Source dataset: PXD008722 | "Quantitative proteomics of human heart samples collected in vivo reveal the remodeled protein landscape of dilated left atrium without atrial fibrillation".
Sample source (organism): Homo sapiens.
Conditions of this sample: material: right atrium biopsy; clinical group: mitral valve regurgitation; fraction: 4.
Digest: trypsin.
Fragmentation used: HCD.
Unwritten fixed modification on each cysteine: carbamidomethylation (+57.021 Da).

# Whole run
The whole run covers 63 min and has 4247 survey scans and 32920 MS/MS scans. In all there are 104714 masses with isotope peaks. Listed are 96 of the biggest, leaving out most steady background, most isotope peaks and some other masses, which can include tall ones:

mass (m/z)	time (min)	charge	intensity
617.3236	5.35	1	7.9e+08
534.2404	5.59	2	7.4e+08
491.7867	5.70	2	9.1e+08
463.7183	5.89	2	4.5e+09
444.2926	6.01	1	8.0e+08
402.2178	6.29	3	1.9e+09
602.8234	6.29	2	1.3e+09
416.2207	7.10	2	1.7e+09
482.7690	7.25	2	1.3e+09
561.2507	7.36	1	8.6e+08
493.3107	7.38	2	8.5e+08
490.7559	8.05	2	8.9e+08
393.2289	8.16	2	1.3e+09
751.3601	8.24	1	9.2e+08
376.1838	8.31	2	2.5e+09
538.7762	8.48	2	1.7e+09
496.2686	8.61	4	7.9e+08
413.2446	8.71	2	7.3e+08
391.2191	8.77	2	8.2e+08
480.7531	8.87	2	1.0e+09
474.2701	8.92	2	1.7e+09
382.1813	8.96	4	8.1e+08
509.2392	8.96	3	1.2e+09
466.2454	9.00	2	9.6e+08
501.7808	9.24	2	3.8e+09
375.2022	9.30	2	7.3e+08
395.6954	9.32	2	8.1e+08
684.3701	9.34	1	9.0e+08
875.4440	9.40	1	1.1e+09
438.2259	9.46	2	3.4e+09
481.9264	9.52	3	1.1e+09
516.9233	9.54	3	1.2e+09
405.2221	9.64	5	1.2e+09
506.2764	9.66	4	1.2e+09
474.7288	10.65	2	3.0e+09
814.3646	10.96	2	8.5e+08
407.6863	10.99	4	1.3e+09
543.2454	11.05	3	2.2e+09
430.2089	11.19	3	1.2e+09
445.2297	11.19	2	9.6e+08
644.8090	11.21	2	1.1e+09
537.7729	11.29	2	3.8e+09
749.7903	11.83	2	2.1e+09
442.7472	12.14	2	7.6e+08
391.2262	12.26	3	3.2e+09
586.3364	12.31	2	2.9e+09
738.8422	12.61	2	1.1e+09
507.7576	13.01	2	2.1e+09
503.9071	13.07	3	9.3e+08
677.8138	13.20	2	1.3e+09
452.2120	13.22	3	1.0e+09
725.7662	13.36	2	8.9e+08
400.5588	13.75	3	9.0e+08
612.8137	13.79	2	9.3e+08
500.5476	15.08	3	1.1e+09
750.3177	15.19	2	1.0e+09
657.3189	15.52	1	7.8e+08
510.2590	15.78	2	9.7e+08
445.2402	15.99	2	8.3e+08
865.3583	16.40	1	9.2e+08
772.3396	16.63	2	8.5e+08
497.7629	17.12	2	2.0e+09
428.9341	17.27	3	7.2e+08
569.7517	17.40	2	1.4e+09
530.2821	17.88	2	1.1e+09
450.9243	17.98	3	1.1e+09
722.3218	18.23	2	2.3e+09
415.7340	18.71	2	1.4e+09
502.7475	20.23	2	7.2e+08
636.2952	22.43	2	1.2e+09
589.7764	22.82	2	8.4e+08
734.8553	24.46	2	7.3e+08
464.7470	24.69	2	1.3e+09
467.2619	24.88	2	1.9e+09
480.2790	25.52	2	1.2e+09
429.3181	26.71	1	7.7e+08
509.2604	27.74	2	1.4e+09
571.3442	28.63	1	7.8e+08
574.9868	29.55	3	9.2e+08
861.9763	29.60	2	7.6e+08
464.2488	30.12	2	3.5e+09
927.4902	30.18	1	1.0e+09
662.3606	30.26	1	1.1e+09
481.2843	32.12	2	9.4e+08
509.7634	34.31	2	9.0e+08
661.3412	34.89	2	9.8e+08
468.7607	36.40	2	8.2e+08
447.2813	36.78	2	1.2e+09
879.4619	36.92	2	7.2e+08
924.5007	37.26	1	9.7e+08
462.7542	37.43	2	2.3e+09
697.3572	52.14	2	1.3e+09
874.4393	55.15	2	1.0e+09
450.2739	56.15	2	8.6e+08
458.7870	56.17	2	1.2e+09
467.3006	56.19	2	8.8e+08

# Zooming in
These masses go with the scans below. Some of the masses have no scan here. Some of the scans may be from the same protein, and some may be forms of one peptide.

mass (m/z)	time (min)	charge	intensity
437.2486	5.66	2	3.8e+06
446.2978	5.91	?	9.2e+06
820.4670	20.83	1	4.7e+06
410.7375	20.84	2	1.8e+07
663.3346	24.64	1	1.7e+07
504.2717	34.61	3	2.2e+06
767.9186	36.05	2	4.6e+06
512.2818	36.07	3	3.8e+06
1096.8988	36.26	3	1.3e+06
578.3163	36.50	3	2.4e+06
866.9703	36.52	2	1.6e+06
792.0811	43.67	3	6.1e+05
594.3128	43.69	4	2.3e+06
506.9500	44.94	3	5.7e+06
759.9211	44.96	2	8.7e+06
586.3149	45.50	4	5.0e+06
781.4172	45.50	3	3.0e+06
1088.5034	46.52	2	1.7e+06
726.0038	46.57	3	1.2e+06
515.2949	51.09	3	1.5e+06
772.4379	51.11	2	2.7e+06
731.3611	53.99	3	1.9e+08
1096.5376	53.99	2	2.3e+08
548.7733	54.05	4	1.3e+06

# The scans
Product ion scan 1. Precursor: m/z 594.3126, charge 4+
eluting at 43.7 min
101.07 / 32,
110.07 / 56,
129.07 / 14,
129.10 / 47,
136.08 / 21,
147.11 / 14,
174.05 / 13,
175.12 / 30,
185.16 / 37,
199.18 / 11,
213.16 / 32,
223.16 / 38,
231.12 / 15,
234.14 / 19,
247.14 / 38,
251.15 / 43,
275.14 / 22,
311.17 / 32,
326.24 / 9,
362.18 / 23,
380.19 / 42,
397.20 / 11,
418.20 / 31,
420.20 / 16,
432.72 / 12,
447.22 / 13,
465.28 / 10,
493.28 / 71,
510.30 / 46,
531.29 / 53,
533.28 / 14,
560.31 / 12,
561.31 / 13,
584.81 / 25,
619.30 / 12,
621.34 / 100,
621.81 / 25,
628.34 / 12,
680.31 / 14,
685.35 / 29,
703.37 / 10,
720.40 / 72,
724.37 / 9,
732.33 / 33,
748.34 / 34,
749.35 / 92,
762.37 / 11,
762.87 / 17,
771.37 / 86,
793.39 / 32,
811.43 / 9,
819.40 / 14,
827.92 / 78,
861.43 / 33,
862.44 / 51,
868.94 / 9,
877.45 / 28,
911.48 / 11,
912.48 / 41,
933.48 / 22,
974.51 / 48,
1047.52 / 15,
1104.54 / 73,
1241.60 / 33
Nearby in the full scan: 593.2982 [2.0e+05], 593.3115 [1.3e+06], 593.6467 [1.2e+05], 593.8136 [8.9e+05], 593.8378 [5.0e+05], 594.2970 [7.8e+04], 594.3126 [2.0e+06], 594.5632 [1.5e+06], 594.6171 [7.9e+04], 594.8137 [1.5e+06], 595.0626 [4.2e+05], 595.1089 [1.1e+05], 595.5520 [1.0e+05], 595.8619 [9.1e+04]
Sequence: HIEIQVLGDKHGNALW[Dioxidation]LNER
P(correct): 0.90
Protein: Propionyl-CoA carboxylase alpha chain, mitochondrial (PCCA, P05165)
Assignments: 101.07 = immonium Q, 110.07 = immonium H, 175.12 = y1, 185.16 = VL-CO internal, 213.16 = VL internal, 223.16 = a2, 247.14 = b4++, 251.15 = b2, 311.17 = b5++, 362.18 = b3-H2O, 380.19 = b3, 418.20 = y3, 465.28 = a4, 493.28 = b4, 531.29 = y4, 685.35 = y11++, 703.37 = b6-NH3, 720.40 = b6, 732.33 = y5-NH3, 749.35 = y5, 762.37 = y13-H2O++, 762.87 = y13-NH3++, 771.37 = y13++, 819.40 = y14-NH3++, 827.92 = y14++, 862.44 = y6, 868.94 = y15-NH3++, 877.45 = y15++, 933.48 = y7, 1047.52 = y8, 1104.54 = y9, 1241.60 = y10

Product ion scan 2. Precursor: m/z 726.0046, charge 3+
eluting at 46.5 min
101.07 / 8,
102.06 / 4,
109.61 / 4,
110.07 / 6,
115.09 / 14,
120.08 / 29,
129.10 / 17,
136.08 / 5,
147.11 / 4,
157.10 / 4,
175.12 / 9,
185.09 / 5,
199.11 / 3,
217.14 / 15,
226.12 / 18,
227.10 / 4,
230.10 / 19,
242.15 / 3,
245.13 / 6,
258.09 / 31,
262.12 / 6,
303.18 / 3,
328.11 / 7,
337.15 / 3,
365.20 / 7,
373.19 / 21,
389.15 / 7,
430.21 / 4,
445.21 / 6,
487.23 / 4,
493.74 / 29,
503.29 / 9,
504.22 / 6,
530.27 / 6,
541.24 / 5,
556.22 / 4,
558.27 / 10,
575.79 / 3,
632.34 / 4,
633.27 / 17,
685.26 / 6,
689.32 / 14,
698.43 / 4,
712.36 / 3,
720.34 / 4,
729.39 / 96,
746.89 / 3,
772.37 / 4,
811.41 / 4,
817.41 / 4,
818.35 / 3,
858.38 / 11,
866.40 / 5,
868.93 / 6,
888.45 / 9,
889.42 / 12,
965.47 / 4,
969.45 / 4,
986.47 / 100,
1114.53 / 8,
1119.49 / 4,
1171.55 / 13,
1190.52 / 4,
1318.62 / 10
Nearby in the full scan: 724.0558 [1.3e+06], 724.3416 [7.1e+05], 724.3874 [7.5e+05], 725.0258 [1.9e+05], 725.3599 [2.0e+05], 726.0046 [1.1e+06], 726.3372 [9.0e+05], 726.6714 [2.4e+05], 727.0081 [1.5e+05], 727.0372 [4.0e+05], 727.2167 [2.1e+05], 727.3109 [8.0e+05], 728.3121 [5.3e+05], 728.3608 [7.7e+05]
Sequence: MIQMEPQFGGAPCPETVQR
P(correct): 0.99
Protein: Spondin-1 (SPON1, Q9HCB6)
Assignments: 101.07 = immonium Q, 102.06 = immonium E, 120.08 = immonium F, 175.12 = y1, 199.11 = EP-CO internal, 217.14 = a2, 226.12 = PQ internal, 227.10 = EP internal, 230.10 = PC-CO internal, 242.15 = IQ internal, 245.13 = b2, 258.09 = PC internal, 262.12 = FGG internal, 303.18 = y2, 365.20 = y6++, 373.19 = b3, 389.15 = QME internal, 430.21 = PQFG internal, 445.21 = y7++, 487.23 = PQFGG internal, 493.74 = y8++, 503.29 = y4, 504.22 = b4, 558.27 = PQFGGA internal, 632.34 = y5, 633.27 = b5, 712.36 = y6-NH3, 729.39 = y6, 772.37 = y14++, 858.38 = b7, 889.42 = y7, 969.45 = y8-NH3, 986.47 = y8, 1114.53 = y10, 1119.49 = b10, 1171.55 = y11, 1318.62 = y12

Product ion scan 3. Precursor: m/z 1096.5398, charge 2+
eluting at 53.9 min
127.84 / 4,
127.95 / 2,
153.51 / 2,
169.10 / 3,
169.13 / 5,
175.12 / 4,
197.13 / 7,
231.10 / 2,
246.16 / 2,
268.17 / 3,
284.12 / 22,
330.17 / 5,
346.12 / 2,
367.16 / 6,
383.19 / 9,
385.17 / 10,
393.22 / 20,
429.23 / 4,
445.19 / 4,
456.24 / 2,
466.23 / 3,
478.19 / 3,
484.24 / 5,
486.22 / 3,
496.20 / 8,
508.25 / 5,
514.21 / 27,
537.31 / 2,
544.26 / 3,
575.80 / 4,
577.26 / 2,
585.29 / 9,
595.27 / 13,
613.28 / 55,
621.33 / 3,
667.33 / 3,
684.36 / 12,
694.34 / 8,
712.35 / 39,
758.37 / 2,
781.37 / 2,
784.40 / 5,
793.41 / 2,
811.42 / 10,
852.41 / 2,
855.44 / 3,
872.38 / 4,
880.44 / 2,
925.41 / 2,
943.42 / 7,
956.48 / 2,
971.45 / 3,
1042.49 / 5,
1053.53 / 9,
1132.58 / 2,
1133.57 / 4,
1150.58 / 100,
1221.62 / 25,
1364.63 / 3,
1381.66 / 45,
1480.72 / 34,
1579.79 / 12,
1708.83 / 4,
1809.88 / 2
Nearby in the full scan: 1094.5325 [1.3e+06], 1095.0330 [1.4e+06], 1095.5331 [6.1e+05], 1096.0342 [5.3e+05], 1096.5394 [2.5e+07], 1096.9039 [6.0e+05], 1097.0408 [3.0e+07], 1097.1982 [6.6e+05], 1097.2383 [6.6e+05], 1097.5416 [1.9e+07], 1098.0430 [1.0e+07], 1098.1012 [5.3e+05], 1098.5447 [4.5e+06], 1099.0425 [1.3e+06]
Sequence: VPADTEVVCAPPTAYIDFAR
P(correct): 0.99
Protein: Triosephosphate isomerase (TPI1, P60174)
Assignments: 169.10 = PA internal, 169.13 = a2, 175.12 = y1, 197.13 = b2, 231.10 = TE internal, 246.16 = y2, 268.17 = b3, 284.12 = PAD internal, 330.17 = TEV internal, 346.12 = DTE internal, 383.19 = b4, 385.17 = PADT internal, 393.22 = y3, 429.23 = TEVV internal, 445.19 = DTEV internal, 456.24 = a5, 466.23 = b5-H2O, 484.24 = b5, 508.25 = y4, 514.21 = PADTE internal, 575.80 = y10++, 585.29 = a6, 595.27 = b6-H2O, 613.28 = b6, 621.33 = y5, 684.36 = a7, 694.34 = b7-H2O, 712.35 = b7, 784.40 = y6, 793.41 = b8-H2O, 811.42 = b8, 855.44 = y7, 956.48 = y8, 971.45 = b9, 1042.49 = b10, 1053.53 = y9, 1132.58 = y10-H2O, 1133.57 = y10-NH3, 1150.58 = y10, 1221.62 = y11, 1364.63 = y12-NH3, 1381.66 = y12, 1480.72 = y13, 1579.79 = y14, 1708.83 = y15, 1809.88 = y16

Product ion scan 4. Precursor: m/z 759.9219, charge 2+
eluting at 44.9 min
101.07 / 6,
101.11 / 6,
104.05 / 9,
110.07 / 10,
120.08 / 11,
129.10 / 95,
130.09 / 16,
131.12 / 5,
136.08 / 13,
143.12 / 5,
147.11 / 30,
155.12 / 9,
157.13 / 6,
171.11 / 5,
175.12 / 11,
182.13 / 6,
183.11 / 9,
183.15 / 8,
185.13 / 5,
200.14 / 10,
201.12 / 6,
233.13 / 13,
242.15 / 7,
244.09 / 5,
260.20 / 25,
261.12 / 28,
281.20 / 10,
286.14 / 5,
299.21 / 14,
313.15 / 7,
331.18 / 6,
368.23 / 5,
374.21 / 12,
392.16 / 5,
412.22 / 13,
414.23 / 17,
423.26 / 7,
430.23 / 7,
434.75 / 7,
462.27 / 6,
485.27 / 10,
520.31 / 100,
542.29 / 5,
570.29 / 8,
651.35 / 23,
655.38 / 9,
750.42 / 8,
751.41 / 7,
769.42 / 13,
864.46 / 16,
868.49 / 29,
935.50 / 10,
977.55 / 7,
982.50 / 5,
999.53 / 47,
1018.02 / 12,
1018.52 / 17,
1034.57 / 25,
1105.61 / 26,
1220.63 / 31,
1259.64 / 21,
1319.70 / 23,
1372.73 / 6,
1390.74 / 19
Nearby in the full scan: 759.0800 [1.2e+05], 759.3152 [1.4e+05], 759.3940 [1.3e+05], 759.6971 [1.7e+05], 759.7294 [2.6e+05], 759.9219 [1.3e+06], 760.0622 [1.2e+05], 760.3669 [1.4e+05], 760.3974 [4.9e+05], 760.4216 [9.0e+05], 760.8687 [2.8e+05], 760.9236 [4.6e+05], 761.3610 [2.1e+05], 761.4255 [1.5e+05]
Sequence: KAVDAGLNVMPYIK
P(correct): 0.99
Protein: Cytoplasmic aconitate hydratase (ACO1, P21399)
Assignments: 101.11 = a1, 104.05 = immonium M, 129.10 = y1-H2O, 130.09 = y1-NH3, 136.08 = immonium Y, 143.12 = AV-CO internal, 147.11 = y1, 171.11 = AV internal, 182.13 = b2-H2O, 183.11 = b2-NH3, 200.14 = b2, 233.13 = PY-CO internal, 242.15 = AGL internal, 244.09 = DAG internal, 260.20 = y2, 261.12 = PY internal, 281.20 = b3-H2O, 286.14 = AVD internal, 299.21 = b3, 374.21 = PYI internal, 392.16 = MPY internal, 414.23 = b4, 423.26 = y3, 434.75 = b9++, 485.27 = b5, 520.31 = y4, 542.29 = b6, 651.35 = y5, 655.38 = b7, 750.42 = y6, 751.41 = p-NH3++, 769.42 = b8, 864.46 = y7, 868.49 = b9, 977.55 = y8, 982.50 = b10-NH3, 999.53 = b10, 1034.57 = y9, 1105.61 = y10, 1220.63 = y11, 1259.64 = b12, 1319.70 = y12, 1372.73 = b13, 1390.74 = y13

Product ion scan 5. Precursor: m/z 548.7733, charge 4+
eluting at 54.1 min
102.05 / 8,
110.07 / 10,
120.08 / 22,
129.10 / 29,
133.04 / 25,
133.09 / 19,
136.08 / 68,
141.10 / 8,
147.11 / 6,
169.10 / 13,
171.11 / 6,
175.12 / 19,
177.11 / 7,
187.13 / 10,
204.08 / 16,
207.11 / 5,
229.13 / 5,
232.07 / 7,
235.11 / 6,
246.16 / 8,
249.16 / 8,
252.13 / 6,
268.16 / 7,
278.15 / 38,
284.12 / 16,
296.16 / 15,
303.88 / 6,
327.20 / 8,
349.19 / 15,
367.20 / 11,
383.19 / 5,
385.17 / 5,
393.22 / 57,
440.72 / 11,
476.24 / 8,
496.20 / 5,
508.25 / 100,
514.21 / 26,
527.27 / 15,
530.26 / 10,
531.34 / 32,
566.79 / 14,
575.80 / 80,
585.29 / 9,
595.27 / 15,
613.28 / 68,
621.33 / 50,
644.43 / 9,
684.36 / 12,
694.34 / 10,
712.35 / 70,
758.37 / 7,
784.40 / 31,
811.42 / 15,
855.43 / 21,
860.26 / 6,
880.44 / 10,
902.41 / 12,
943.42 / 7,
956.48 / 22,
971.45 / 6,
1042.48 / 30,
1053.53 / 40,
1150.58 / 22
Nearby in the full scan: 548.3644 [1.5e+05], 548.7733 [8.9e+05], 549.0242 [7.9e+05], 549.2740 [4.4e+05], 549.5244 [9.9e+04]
Same neutral mass as scan 3, at another charge and at about the same time. Recurring here: scan 3's y4, y5, y6, y7, y8, y9, y10 and y10++.
Sequence: VPADTEVVCAPPTAYIDFAR
P(correct): 0.99
Protein: Triosephosphate isomerase (TPI1, P60174)
Assignments: 102.05 = immonium E, 120.08 = immonium F, 133.04 = immonium C(cam), 136.08 = immonium Y, 141.10 = PA-CO internal, 169.10 = PA internal, 175.12 = y1, 204.08 = CA-CO internal, 207.11 = AY-CO internal, 229.13 = y2-NH3, 232.07 = CA internal, 235.11 = AY internal, 246.16 = y2, 268.16 = b3, 278.15 = PPT-H2O internal, 284.12 = PAD internal, 296.16 = PPT internal, 367.20 = APPT internal, 383.19 = b4, 385.17 = PADT internal, 393.22 = y3, 508.25 = y4, 514.21 = PADTE internal, 527.27 = y9++, 530.26 = PPTAY internal, 566.79 = y10-H2O++, 575.80 = y10++, 585.29 = a6, 595.27 = b6-H2O, 613.28 = b6, 621.33 = y5, 684.36 = a7, 694.34 = b7-H2O, 712.35 = b7, 784.40 = y6, 811.42 = b8, 855.43 = y7, 956.48 = y8, 971.45 = b9, 1042.48 = b10, 1053.53 = y9, 1150.58 = y10

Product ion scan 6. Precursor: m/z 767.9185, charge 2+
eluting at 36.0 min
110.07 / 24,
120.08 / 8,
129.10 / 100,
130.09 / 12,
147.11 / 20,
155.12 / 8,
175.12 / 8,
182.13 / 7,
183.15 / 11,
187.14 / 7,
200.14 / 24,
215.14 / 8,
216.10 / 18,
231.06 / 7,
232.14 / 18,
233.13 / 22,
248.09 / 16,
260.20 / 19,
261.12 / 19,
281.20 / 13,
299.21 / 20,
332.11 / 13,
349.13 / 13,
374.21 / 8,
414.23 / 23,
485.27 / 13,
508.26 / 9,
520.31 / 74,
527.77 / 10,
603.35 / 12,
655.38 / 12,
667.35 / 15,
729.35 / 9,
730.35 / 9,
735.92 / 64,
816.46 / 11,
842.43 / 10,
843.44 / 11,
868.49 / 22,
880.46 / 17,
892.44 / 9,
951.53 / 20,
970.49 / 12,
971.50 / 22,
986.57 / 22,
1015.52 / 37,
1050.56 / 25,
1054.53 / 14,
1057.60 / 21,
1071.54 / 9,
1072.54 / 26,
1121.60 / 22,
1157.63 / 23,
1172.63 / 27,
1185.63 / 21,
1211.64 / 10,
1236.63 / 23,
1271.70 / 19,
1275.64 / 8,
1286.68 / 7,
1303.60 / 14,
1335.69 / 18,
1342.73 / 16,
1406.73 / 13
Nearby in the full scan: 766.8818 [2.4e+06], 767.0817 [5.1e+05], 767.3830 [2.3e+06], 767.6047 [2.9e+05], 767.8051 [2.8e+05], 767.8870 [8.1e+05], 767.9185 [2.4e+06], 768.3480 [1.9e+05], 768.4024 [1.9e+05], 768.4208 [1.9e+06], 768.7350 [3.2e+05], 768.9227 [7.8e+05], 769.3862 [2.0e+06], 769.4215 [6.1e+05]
Compared with scan 4, this peptide measures about 15.99 Da heavier. Recurring here: that scan's b3, b4, b5, b7, b9, y1, y2 and y4. Shifted by that mass: that scan's b10 to 1015.52, b12 to 1275.64, y5 to 667.35, y7 to 880.46, y9 to 1050.56.
Sequence: KAVDAGLNVM[Oxidation]PYIK
P(correct): 0.99
Protein: Cytoplasmic aconitate hydratase (ACO1, P21399)
Assignments: 129.10 = y1-H2O, 130.09 = y1-NH3, 147.11 = y1, 182.13 = b2-H2O, 200.14 = b2, 260.20 = y2, 281.20 = b3-H2O, 299.21 = b3, 374.21 = PYI internal, 414.23 = b4, 485.27 = b5, 508.26 = b10++, 520.31 = y4, 603.35 = y5-CH4SO, 655.38 = b7, 667.35 = y5, 735.92 = p-CH4SO++, 816.46 = y7-CH4SO, 868.49 = b9, 880.46 = y7, 951.53 = b10-CH4SO, 986.57 = y9-CH4SO, 1015.52 = b10, 1050.56 = y9, 1057.60 = y10-CH4SO, 1121.60 = y10, 1172.63 = y11-CH4SO, 1211.64 = b12-CH4SO, 1236.63 = y11, 1271.70 = y12-CH4SO, 1275.64 = b12, 1335.69 = y12, 1342.73 = y13-CH4SO, 1406.73 = y13

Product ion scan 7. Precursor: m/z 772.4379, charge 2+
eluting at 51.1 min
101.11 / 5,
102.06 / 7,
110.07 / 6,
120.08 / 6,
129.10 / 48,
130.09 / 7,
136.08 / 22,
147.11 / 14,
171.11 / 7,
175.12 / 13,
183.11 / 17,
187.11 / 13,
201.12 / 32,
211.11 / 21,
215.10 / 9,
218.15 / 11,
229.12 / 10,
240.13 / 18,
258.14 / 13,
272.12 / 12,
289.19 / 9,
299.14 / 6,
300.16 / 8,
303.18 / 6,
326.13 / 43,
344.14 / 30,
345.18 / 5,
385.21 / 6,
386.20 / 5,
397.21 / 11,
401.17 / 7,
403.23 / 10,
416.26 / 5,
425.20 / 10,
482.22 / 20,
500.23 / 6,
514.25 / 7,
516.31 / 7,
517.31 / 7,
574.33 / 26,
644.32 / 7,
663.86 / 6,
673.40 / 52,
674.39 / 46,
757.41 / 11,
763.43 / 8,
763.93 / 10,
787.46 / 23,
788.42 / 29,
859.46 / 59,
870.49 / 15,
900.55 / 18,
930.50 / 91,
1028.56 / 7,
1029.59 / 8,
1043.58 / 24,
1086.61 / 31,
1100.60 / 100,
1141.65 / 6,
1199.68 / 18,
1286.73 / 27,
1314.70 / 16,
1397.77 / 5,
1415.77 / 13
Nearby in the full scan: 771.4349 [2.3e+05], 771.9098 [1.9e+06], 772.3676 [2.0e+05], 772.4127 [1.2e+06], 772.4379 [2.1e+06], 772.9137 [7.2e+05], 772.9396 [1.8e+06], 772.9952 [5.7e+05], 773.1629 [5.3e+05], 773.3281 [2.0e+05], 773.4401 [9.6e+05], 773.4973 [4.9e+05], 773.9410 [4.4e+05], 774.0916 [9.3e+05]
Sequence: KQ[Deamidated]SLGELIGTLNAAK
P(correct): 0.99
Protein: Triosephosphate isomerase (TPI1, P60174)
Assignments: 101.11 = a1, 102.06 = immonium E, 129.10 = y1-H2O, 130.09 = y1-NH3, 147.11 = y1, 201.12 = y2-NH3, 218.15 = y2, 240.13 = b2-H2O, 258.14 = b2, 289.19 = y3, 300.16 = LGE internal, 345.18 = b3, 386.20 = y4-NH3, 403.23 = y4, 516.31 = y5, 644.32 = b6, 663.86 = b13++, 674.39 = y7, 757.41 = b7, 763.43 = p-H2O++, 763.93 = p-NH3++, 787.46 = y8, 870.49 = b8, 900.55 = y9, 1028.56 = b10, 1029.59 = y10, 1086.61 = y11, 1141.65 = b11, 1286.73 = y13, 1397.77 = b14, 1415.77 = y14

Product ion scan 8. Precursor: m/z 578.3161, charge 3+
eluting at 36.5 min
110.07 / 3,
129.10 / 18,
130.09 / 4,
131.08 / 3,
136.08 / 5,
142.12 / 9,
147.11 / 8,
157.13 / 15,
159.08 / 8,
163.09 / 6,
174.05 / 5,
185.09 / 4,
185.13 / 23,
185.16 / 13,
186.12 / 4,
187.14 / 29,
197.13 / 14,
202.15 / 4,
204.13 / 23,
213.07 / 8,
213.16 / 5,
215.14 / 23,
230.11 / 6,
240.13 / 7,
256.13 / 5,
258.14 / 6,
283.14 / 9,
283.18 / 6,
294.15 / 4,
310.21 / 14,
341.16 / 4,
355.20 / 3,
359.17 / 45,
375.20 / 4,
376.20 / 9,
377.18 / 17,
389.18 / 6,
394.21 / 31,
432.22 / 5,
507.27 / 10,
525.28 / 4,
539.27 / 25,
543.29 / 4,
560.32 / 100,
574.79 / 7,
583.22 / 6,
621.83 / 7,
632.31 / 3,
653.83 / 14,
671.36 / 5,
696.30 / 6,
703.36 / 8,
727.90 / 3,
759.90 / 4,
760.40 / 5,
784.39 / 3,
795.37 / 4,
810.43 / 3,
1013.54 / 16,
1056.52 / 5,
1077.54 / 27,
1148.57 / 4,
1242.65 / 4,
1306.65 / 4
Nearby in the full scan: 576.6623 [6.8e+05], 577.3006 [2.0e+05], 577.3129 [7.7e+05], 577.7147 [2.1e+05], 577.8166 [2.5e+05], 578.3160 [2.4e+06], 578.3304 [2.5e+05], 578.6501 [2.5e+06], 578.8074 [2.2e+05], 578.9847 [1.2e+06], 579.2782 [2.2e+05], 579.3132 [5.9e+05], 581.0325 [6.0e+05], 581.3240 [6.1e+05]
Sequence: ITLVSAAPGKVICEM[Oxidation]K
P(correct): 0.99
Protein: Acyl-coenzyme A thioesterase 13 (ACOT13, Q9NPJ3)
Assignments: 129.10 = y1-H2O, 130.09 = y1-NH3, 147.11 = y1, 187.14 = a2, 197.13 = b2-H2O, 215.14 = b2, 230.11 = SAA internal, 240.13 = AAP internal, 258.14 = VSA internal, 283.18 = PGK internal, 294.15 = y2, 310.21 = b3-H2O, 389.18 = y6-H2O++, 507.27 = y9-CH4SO++, 539.27 = y9++, 574.79 = y10++, 583.22 = y4, 621.83 = y12-CH4SO++, 632.31 = y5-CH4SO, 653.83 = y12++, 671.36 = y13-CH4SO++, 696.30 = y5, 703.36 = y13++, 727.90 = y14-CH4SO++, 759.90 = y14++, 760.40 = y14++ iso1, 795.37 = y6, 810.43 = y15++, 1013.54 = y9-CH4SO, 1077.54 = y9, 1148.57 = y10, 1242.65 = y12-CH4SO, 1306.65 = y12

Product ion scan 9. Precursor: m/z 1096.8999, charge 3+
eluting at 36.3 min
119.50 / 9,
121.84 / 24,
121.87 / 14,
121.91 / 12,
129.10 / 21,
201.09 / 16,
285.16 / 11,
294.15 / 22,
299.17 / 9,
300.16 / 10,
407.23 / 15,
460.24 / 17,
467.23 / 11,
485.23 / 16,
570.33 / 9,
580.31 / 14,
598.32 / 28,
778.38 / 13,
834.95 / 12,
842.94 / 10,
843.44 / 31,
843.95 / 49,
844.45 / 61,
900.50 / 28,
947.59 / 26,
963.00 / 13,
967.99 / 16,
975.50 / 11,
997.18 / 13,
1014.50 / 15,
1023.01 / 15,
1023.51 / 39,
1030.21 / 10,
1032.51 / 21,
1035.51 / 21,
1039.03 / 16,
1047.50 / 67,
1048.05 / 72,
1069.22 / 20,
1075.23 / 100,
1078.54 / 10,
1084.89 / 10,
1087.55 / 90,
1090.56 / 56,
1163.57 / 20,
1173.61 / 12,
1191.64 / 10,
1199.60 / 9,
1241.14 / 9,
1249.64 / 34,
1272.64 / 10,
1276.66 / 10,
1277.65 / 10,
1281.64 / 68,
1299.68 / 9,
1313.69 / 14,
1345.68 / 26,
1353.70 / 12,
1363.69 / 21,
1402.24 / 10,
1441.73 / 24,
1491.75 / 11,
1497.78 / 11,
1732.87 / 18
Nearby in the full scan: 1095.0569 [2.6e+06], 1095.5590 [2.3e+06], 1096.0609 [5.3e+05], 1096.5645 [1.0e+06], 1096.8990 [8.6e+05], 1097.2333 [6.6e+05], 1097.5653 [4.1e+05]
Sequence: EAVGQLKPTGKEDTQTLQSLQKENQELM[Oxidation]K isolated at M+1
P(correct): 0.99
Protein: Nestin (NES, P48681)
Assignments: 129.10 = y1-H2O, 201.09 = b2, 285.16 = VGQ internal, 294.15 = y2, 299.17 = GQL internal, 300.16 = b3, 407.23 = y3, 467.23 = b5-H2O, 485.23 = b5, 570.33 = a6, 580.31 = b6-H2O, 598.32 = b6, 778.38 = y6, 963.00 = b18++, 967.99 = y16++, 1035.51 = y8, 1075.23 = p-CH4SO+++, 1090.56 = p-H2O+++, 1163.57 = y9, 1249.64 = y22-CH4SO++, 1272.64 = y22-H2O++, 1276.66 = y10, 1277.65 = y10 iso1, 1281.64 = y22++, 1299.68 = y11-CH4SO, 1313.69 = y23-CH4SO++, 1345.68 = y23++, 1353.70 = b13, 1363.69 = y11, 1402.24 = y24++, 1491.75 = y12, 1497.78 = b27++

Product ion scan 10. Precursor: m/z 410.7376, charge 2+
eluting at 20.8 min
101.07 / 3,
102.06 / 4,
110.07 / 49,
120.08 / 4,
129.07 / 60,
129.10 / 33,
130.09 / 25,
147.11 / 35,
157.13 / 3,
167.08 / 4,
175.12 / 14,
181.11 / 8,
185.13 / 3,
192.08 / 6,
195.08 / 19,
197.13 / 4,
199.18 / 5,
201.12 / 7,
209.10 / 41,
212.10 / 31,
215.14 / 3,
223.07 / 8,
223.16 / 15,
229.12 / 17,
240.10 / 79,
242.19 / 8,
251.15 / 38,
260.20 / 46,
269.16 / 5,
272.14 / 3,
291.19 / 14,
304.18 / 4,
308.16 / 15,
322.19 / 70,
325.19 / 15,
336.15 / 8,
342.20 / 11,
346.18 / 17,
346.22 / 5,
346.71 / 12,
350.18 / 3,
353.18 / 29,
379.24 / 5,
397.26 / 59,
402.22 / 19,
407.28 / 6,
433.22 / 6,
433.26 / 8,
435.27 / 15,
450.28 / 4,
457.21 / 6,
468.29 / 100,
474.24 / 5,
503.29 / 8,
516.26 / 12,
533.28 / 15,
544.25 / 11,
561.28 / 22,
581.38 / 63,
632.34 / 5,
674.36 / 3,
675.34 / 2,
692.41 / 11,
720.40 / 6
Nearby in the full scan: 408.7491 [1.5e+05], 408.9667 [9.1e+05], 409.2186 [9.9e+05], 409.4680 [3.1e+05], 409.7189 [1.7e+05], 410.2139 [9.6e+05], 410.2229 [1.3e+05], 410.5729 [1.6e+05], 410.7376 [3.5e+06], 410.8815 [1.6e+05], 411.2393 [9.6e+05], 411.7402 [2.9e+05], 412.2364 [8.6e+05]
Sequence: [Gln->pyro-Glu]-QQLAHLK
P(correct): 0.99
Protein: Nestin (NES, P48681)
Assignments: 101.07 = immonium Q, 110.07 = immonium H, 129.10 = y1-H2O, 130.09 = y1-NH3, 147.11 = y1, 157.13 = LA-CO internal, 181.11 = AH-CO internal, 185.13 = LA internal, 209.10 = AH internal, 212.10 = a2, 223.07 = b2-NH3, 223.16 = HL-CO internal, 240.10 = b2, 242.19 = y2-H2O, 251.15 = HL internal, 260.20 = y2, 272.14 = b5-H2O++, 291.19 = y5++, 322.19 = LAH internal, 325.19 = a3, 336.15 = b3-NH3, 346.71 = y6-NH3++, 353.18 = b3, 379.24 = y3-H2O, 397.26 = y3, 402.22 = p-NH3++, 435.27 = LAHL internal, 450.28 = y4-H2O, 468.29 = y4, 533.28 = a5, 544.25 = b5-NH3, 561.28 = b5, 581.38 = y5, 674.36 = b6

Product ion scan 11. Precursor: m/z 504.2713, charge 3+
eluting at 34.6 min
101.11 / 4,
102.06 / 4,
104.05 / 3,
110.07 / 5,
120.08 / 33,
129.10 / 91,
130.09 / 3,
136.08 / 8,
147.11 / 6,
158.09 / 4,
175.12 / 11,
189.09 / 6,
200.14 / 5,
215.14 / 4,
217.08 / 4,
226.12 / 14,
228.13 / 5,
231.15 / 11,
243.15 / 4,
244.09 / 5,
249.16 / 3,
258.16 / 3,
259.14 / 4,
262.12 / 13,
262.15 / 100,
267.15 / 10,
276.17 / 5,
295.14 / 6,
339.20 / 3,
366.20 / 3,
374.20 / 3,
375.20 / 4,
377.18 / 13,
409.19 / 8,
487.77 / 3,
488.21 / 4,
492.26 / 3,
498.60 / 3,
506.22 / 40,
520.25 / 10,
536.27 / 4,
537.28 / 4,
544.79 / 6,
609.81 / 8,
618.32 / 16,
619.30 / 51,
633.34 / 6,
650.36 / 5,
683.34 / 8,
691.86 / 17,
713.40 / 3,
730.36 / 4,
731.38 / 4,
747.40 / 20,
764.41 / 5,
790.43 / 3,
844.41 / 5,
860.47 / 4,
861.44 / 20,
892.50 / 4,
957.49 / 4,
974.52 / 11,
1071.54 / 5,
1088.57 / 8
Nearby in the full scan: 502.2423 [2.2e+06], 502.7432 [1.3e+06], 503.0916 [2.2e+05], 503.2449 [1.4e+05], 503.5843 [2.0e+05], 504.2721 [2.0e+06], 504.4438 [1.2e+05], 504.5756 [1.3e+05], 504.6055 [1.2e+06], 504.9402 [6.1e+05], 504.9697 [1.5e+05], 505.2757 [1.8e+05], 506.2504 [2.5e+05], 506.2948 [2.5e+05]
Sequence: KFFNLNKLEDSR
P(correct): 0.99
Protein: Cytoplasmic aconitate hydratase (ACO1, P21399)
Assignments: 101.11 = a1, 102.06 = immonium E, 120.08 = immonium F, 158.09 = y1-NH3, 175.12 = y1, 200.14 = NL-CO internal, 228.13 = NL internal, 243.15 = NK internal, 258.16 = b2-H2O, 259.14 = b2-NH3, 262.12 = FN internal, 262.15 = y2, 267.15 = FF-CO internal, 276.17 = b2, 295.14 = FF internal, 374.20 = y6++, 375.20 = FNL internal, 377.18 = y3, 409.19 = FFN internal, 487.77 = y8++, 488.21 = y4-H2O, 498.60 = p-NH3+++, 506.22 = y4, 520.25 = b4-NH3, 536.27 = y9-NH3++, 537.28 = b4, 544.79 = y9++, 609.81 = y10-NH3++, 618.32 = y10++, 619.30 = y5, 633.34 = b5-NH3, 650.36 = b5, 683.34 = y11-NH3++, 691.86 = y11++, 747.40 = y6, 764.41 = b6, 844.41 = y7-NH3, 861.44 = y7, 892.50 = b7, 974.52 = y8, 1071.54 = y9-NH3, 1088.57 = y9

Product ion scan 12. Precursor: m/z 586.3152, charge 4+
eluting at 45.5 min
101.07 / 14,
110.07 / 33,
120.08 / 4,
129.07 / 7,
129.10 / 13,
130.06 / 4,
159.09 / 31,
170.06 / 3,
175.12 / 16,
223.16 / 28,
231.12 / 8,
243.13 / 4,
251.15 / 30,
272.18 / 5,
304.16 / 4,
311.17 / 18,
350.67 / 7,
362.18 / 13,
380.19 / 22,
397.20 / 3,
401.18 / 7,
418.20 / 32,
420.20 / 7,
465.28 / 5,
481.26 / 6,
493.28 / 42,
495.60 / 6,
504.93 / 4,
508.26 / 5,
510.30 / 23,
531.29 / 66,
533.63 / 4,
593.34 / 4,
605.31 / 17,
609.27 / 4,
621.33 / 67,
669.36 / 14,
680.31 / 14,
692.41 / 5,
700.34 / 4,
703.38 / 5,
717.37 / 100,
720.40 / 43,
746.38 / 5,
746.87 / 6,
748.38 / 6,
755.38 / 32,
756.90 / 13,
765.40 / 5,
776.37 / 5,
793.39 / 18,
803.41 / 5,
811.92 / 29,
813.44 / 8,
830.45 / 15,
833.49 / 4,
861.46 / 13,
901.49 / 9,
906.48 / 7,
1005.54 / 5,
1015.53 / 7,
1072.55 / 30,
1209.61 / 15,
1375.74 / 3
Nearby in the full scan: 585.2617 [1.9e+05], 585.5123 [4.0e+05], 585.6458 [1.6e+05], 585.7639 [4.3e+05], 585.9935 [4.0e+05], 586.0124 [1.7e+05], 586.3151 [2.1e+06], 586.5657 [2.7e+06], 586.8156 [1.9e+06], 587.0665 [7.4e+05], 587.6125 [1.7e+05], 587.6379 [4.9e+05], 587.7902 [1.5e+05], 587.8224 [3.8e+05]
Compared with scan 1, this peptide measures about 31.99 Da lighter. Shared peaks include that scan's b2, b3, b4, b5++, b6, y1, y3 and y4. Shifted by that mass: that scan's y5 to 717.37, y6 to 830.45, y7 to 901.49, y8 to 1015.53, y9 to 1072.55.
Sequence: HIEIQVLGDKHGNALWLNER
P(correct): 0.99
Protein: Propionyl-CoA carboxylase alpha chain, mitochondrial (PCCA, P05165)
Assignments: 101.07 = immonium Q, 110.07 = immonium H, 159.09 = immonium W, 175.12 = y1, 223.16 = a2, 243.13 = IE internal, 251.15 = b2, 304.16 = y2, 311.17 = b5++, 350.67 = y5-NH3++, 362.18 = b3-H2O, 380.19 = b3, 401.18 = y3-NH3, 418.20 = y3, 465.28 = a4, 481.26 = b13+++, 493.28 = b4, 504.93 = b14+++, 531.29 = y4, 593.34 = a5, 605.31 = y10++, 621.33 = b5, 669.36 = y11++, 692.41 = a6, 700.34 = y5-NH3, 703.38 = b6-NH3, 717.37 = y5, 720.40 = b6, 746.38 = y13-H2O++, 746.87 = y13-NH3++, 748.38 = b14-NH3++, 755.38 = y13++, 756.90 = b14++, 803.41 = y14-NH3++, 811.92 = y14++, 813.44 = b15++, 830.45 = y6, 833.49 = b7, 861.46 = y15++, 901.49 = y7, 906.48 = b16++, 1005.54 = b9, 1015.53 = y8, 1072.55 = y9, 1209.61 = y10

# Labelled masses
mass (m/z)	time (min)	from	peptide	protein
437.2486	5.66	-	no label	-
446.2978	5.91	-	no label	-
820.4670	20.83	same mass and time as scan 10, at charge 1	[Gln->pyro-Glu]-QQLAHLK	NES
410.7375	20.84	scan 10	[Gln->pyro-Glu]-QQLAHLK	NES
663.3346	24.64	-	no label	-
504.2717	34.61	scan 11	KFFNLNKLEDSR	ACO1
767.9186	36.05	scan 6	KAVDAGLNVM[Oxidation]PYIK	ACO1
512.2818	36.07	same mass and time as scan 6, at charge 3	KAVDAGLNVM[Oxidation]PYIK	ACO1
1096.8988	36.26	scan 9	EAVGQLKPTGKEDTQTLQSLQKENQELM[Oxidation]K isolated at M+1	NES
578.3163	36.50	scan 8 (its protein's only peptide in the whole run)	ITLVSAAPGKVICEM[Oxidation]K	ACOT13 (rests on one peptide)
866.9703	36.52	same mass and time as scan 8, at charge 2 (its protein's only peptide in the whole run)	ITLVSAAPGKVICEM[Oxidation]K	ACOT13 (rests on one peptide)
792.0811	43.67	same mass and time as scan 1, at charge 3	HIEIQVLGDKHGNALW[Dioxidation]LNER	PCCA
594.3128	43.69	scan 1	HIEIQVLGDKHGNALW[Dioxidation]LNER	PCCA
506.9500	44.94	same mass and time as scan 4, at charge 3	KAVDAGLNVMPYIK	ACO1
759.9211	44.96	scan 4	KAVDAGLNVMPYIK	ACO1
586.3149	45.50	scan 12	HIEIQVLGDKHGNALWLNER	PCCA
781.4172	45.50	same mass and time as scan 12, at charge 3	HIEIQVLGDKHGNALWLNER	PCCA
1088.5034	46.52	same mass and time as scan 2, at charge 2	MIQMEPQFGGAPCPETVQR	SPON1
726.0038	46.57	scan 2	MIQMEPQFGGAPCPETVQR	SPON1
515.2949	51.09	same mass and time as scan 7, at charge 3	KQ[Deamidated]SLGELIGTLNAAK	TPI1
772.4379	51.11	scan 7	KQ[Deamidated]SLGELIGTLNAAK	TPI1
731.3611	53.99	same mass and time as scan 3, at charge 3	VPADTEVVCAPPTAYIDFAR	TPI1
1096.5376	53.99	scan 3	VPADTEVVCAPPTAYIDFAR	TPI1
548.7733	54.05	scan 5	VPADTEVVCAPPTAYIDFAR	TPI1

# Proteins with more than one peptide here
- Scans 3, 5 and 7: 2 peptides of Triosephosphate isomerase (TPI1, P60174). These scans cover residues 19-53 of its 249 residues.
- Scans 4, 6 and 11: 2 peptides of Cytoplasmic aconitate hydratase (ACO1, P21399). These scans cover residues 20-31 and 455-468 of its 889 residues.
- Scans 9 and 10: 2 peptides of Nestin (NES, P48681). These scans cover residues 286-292 and 609-637 of its 1621 residues.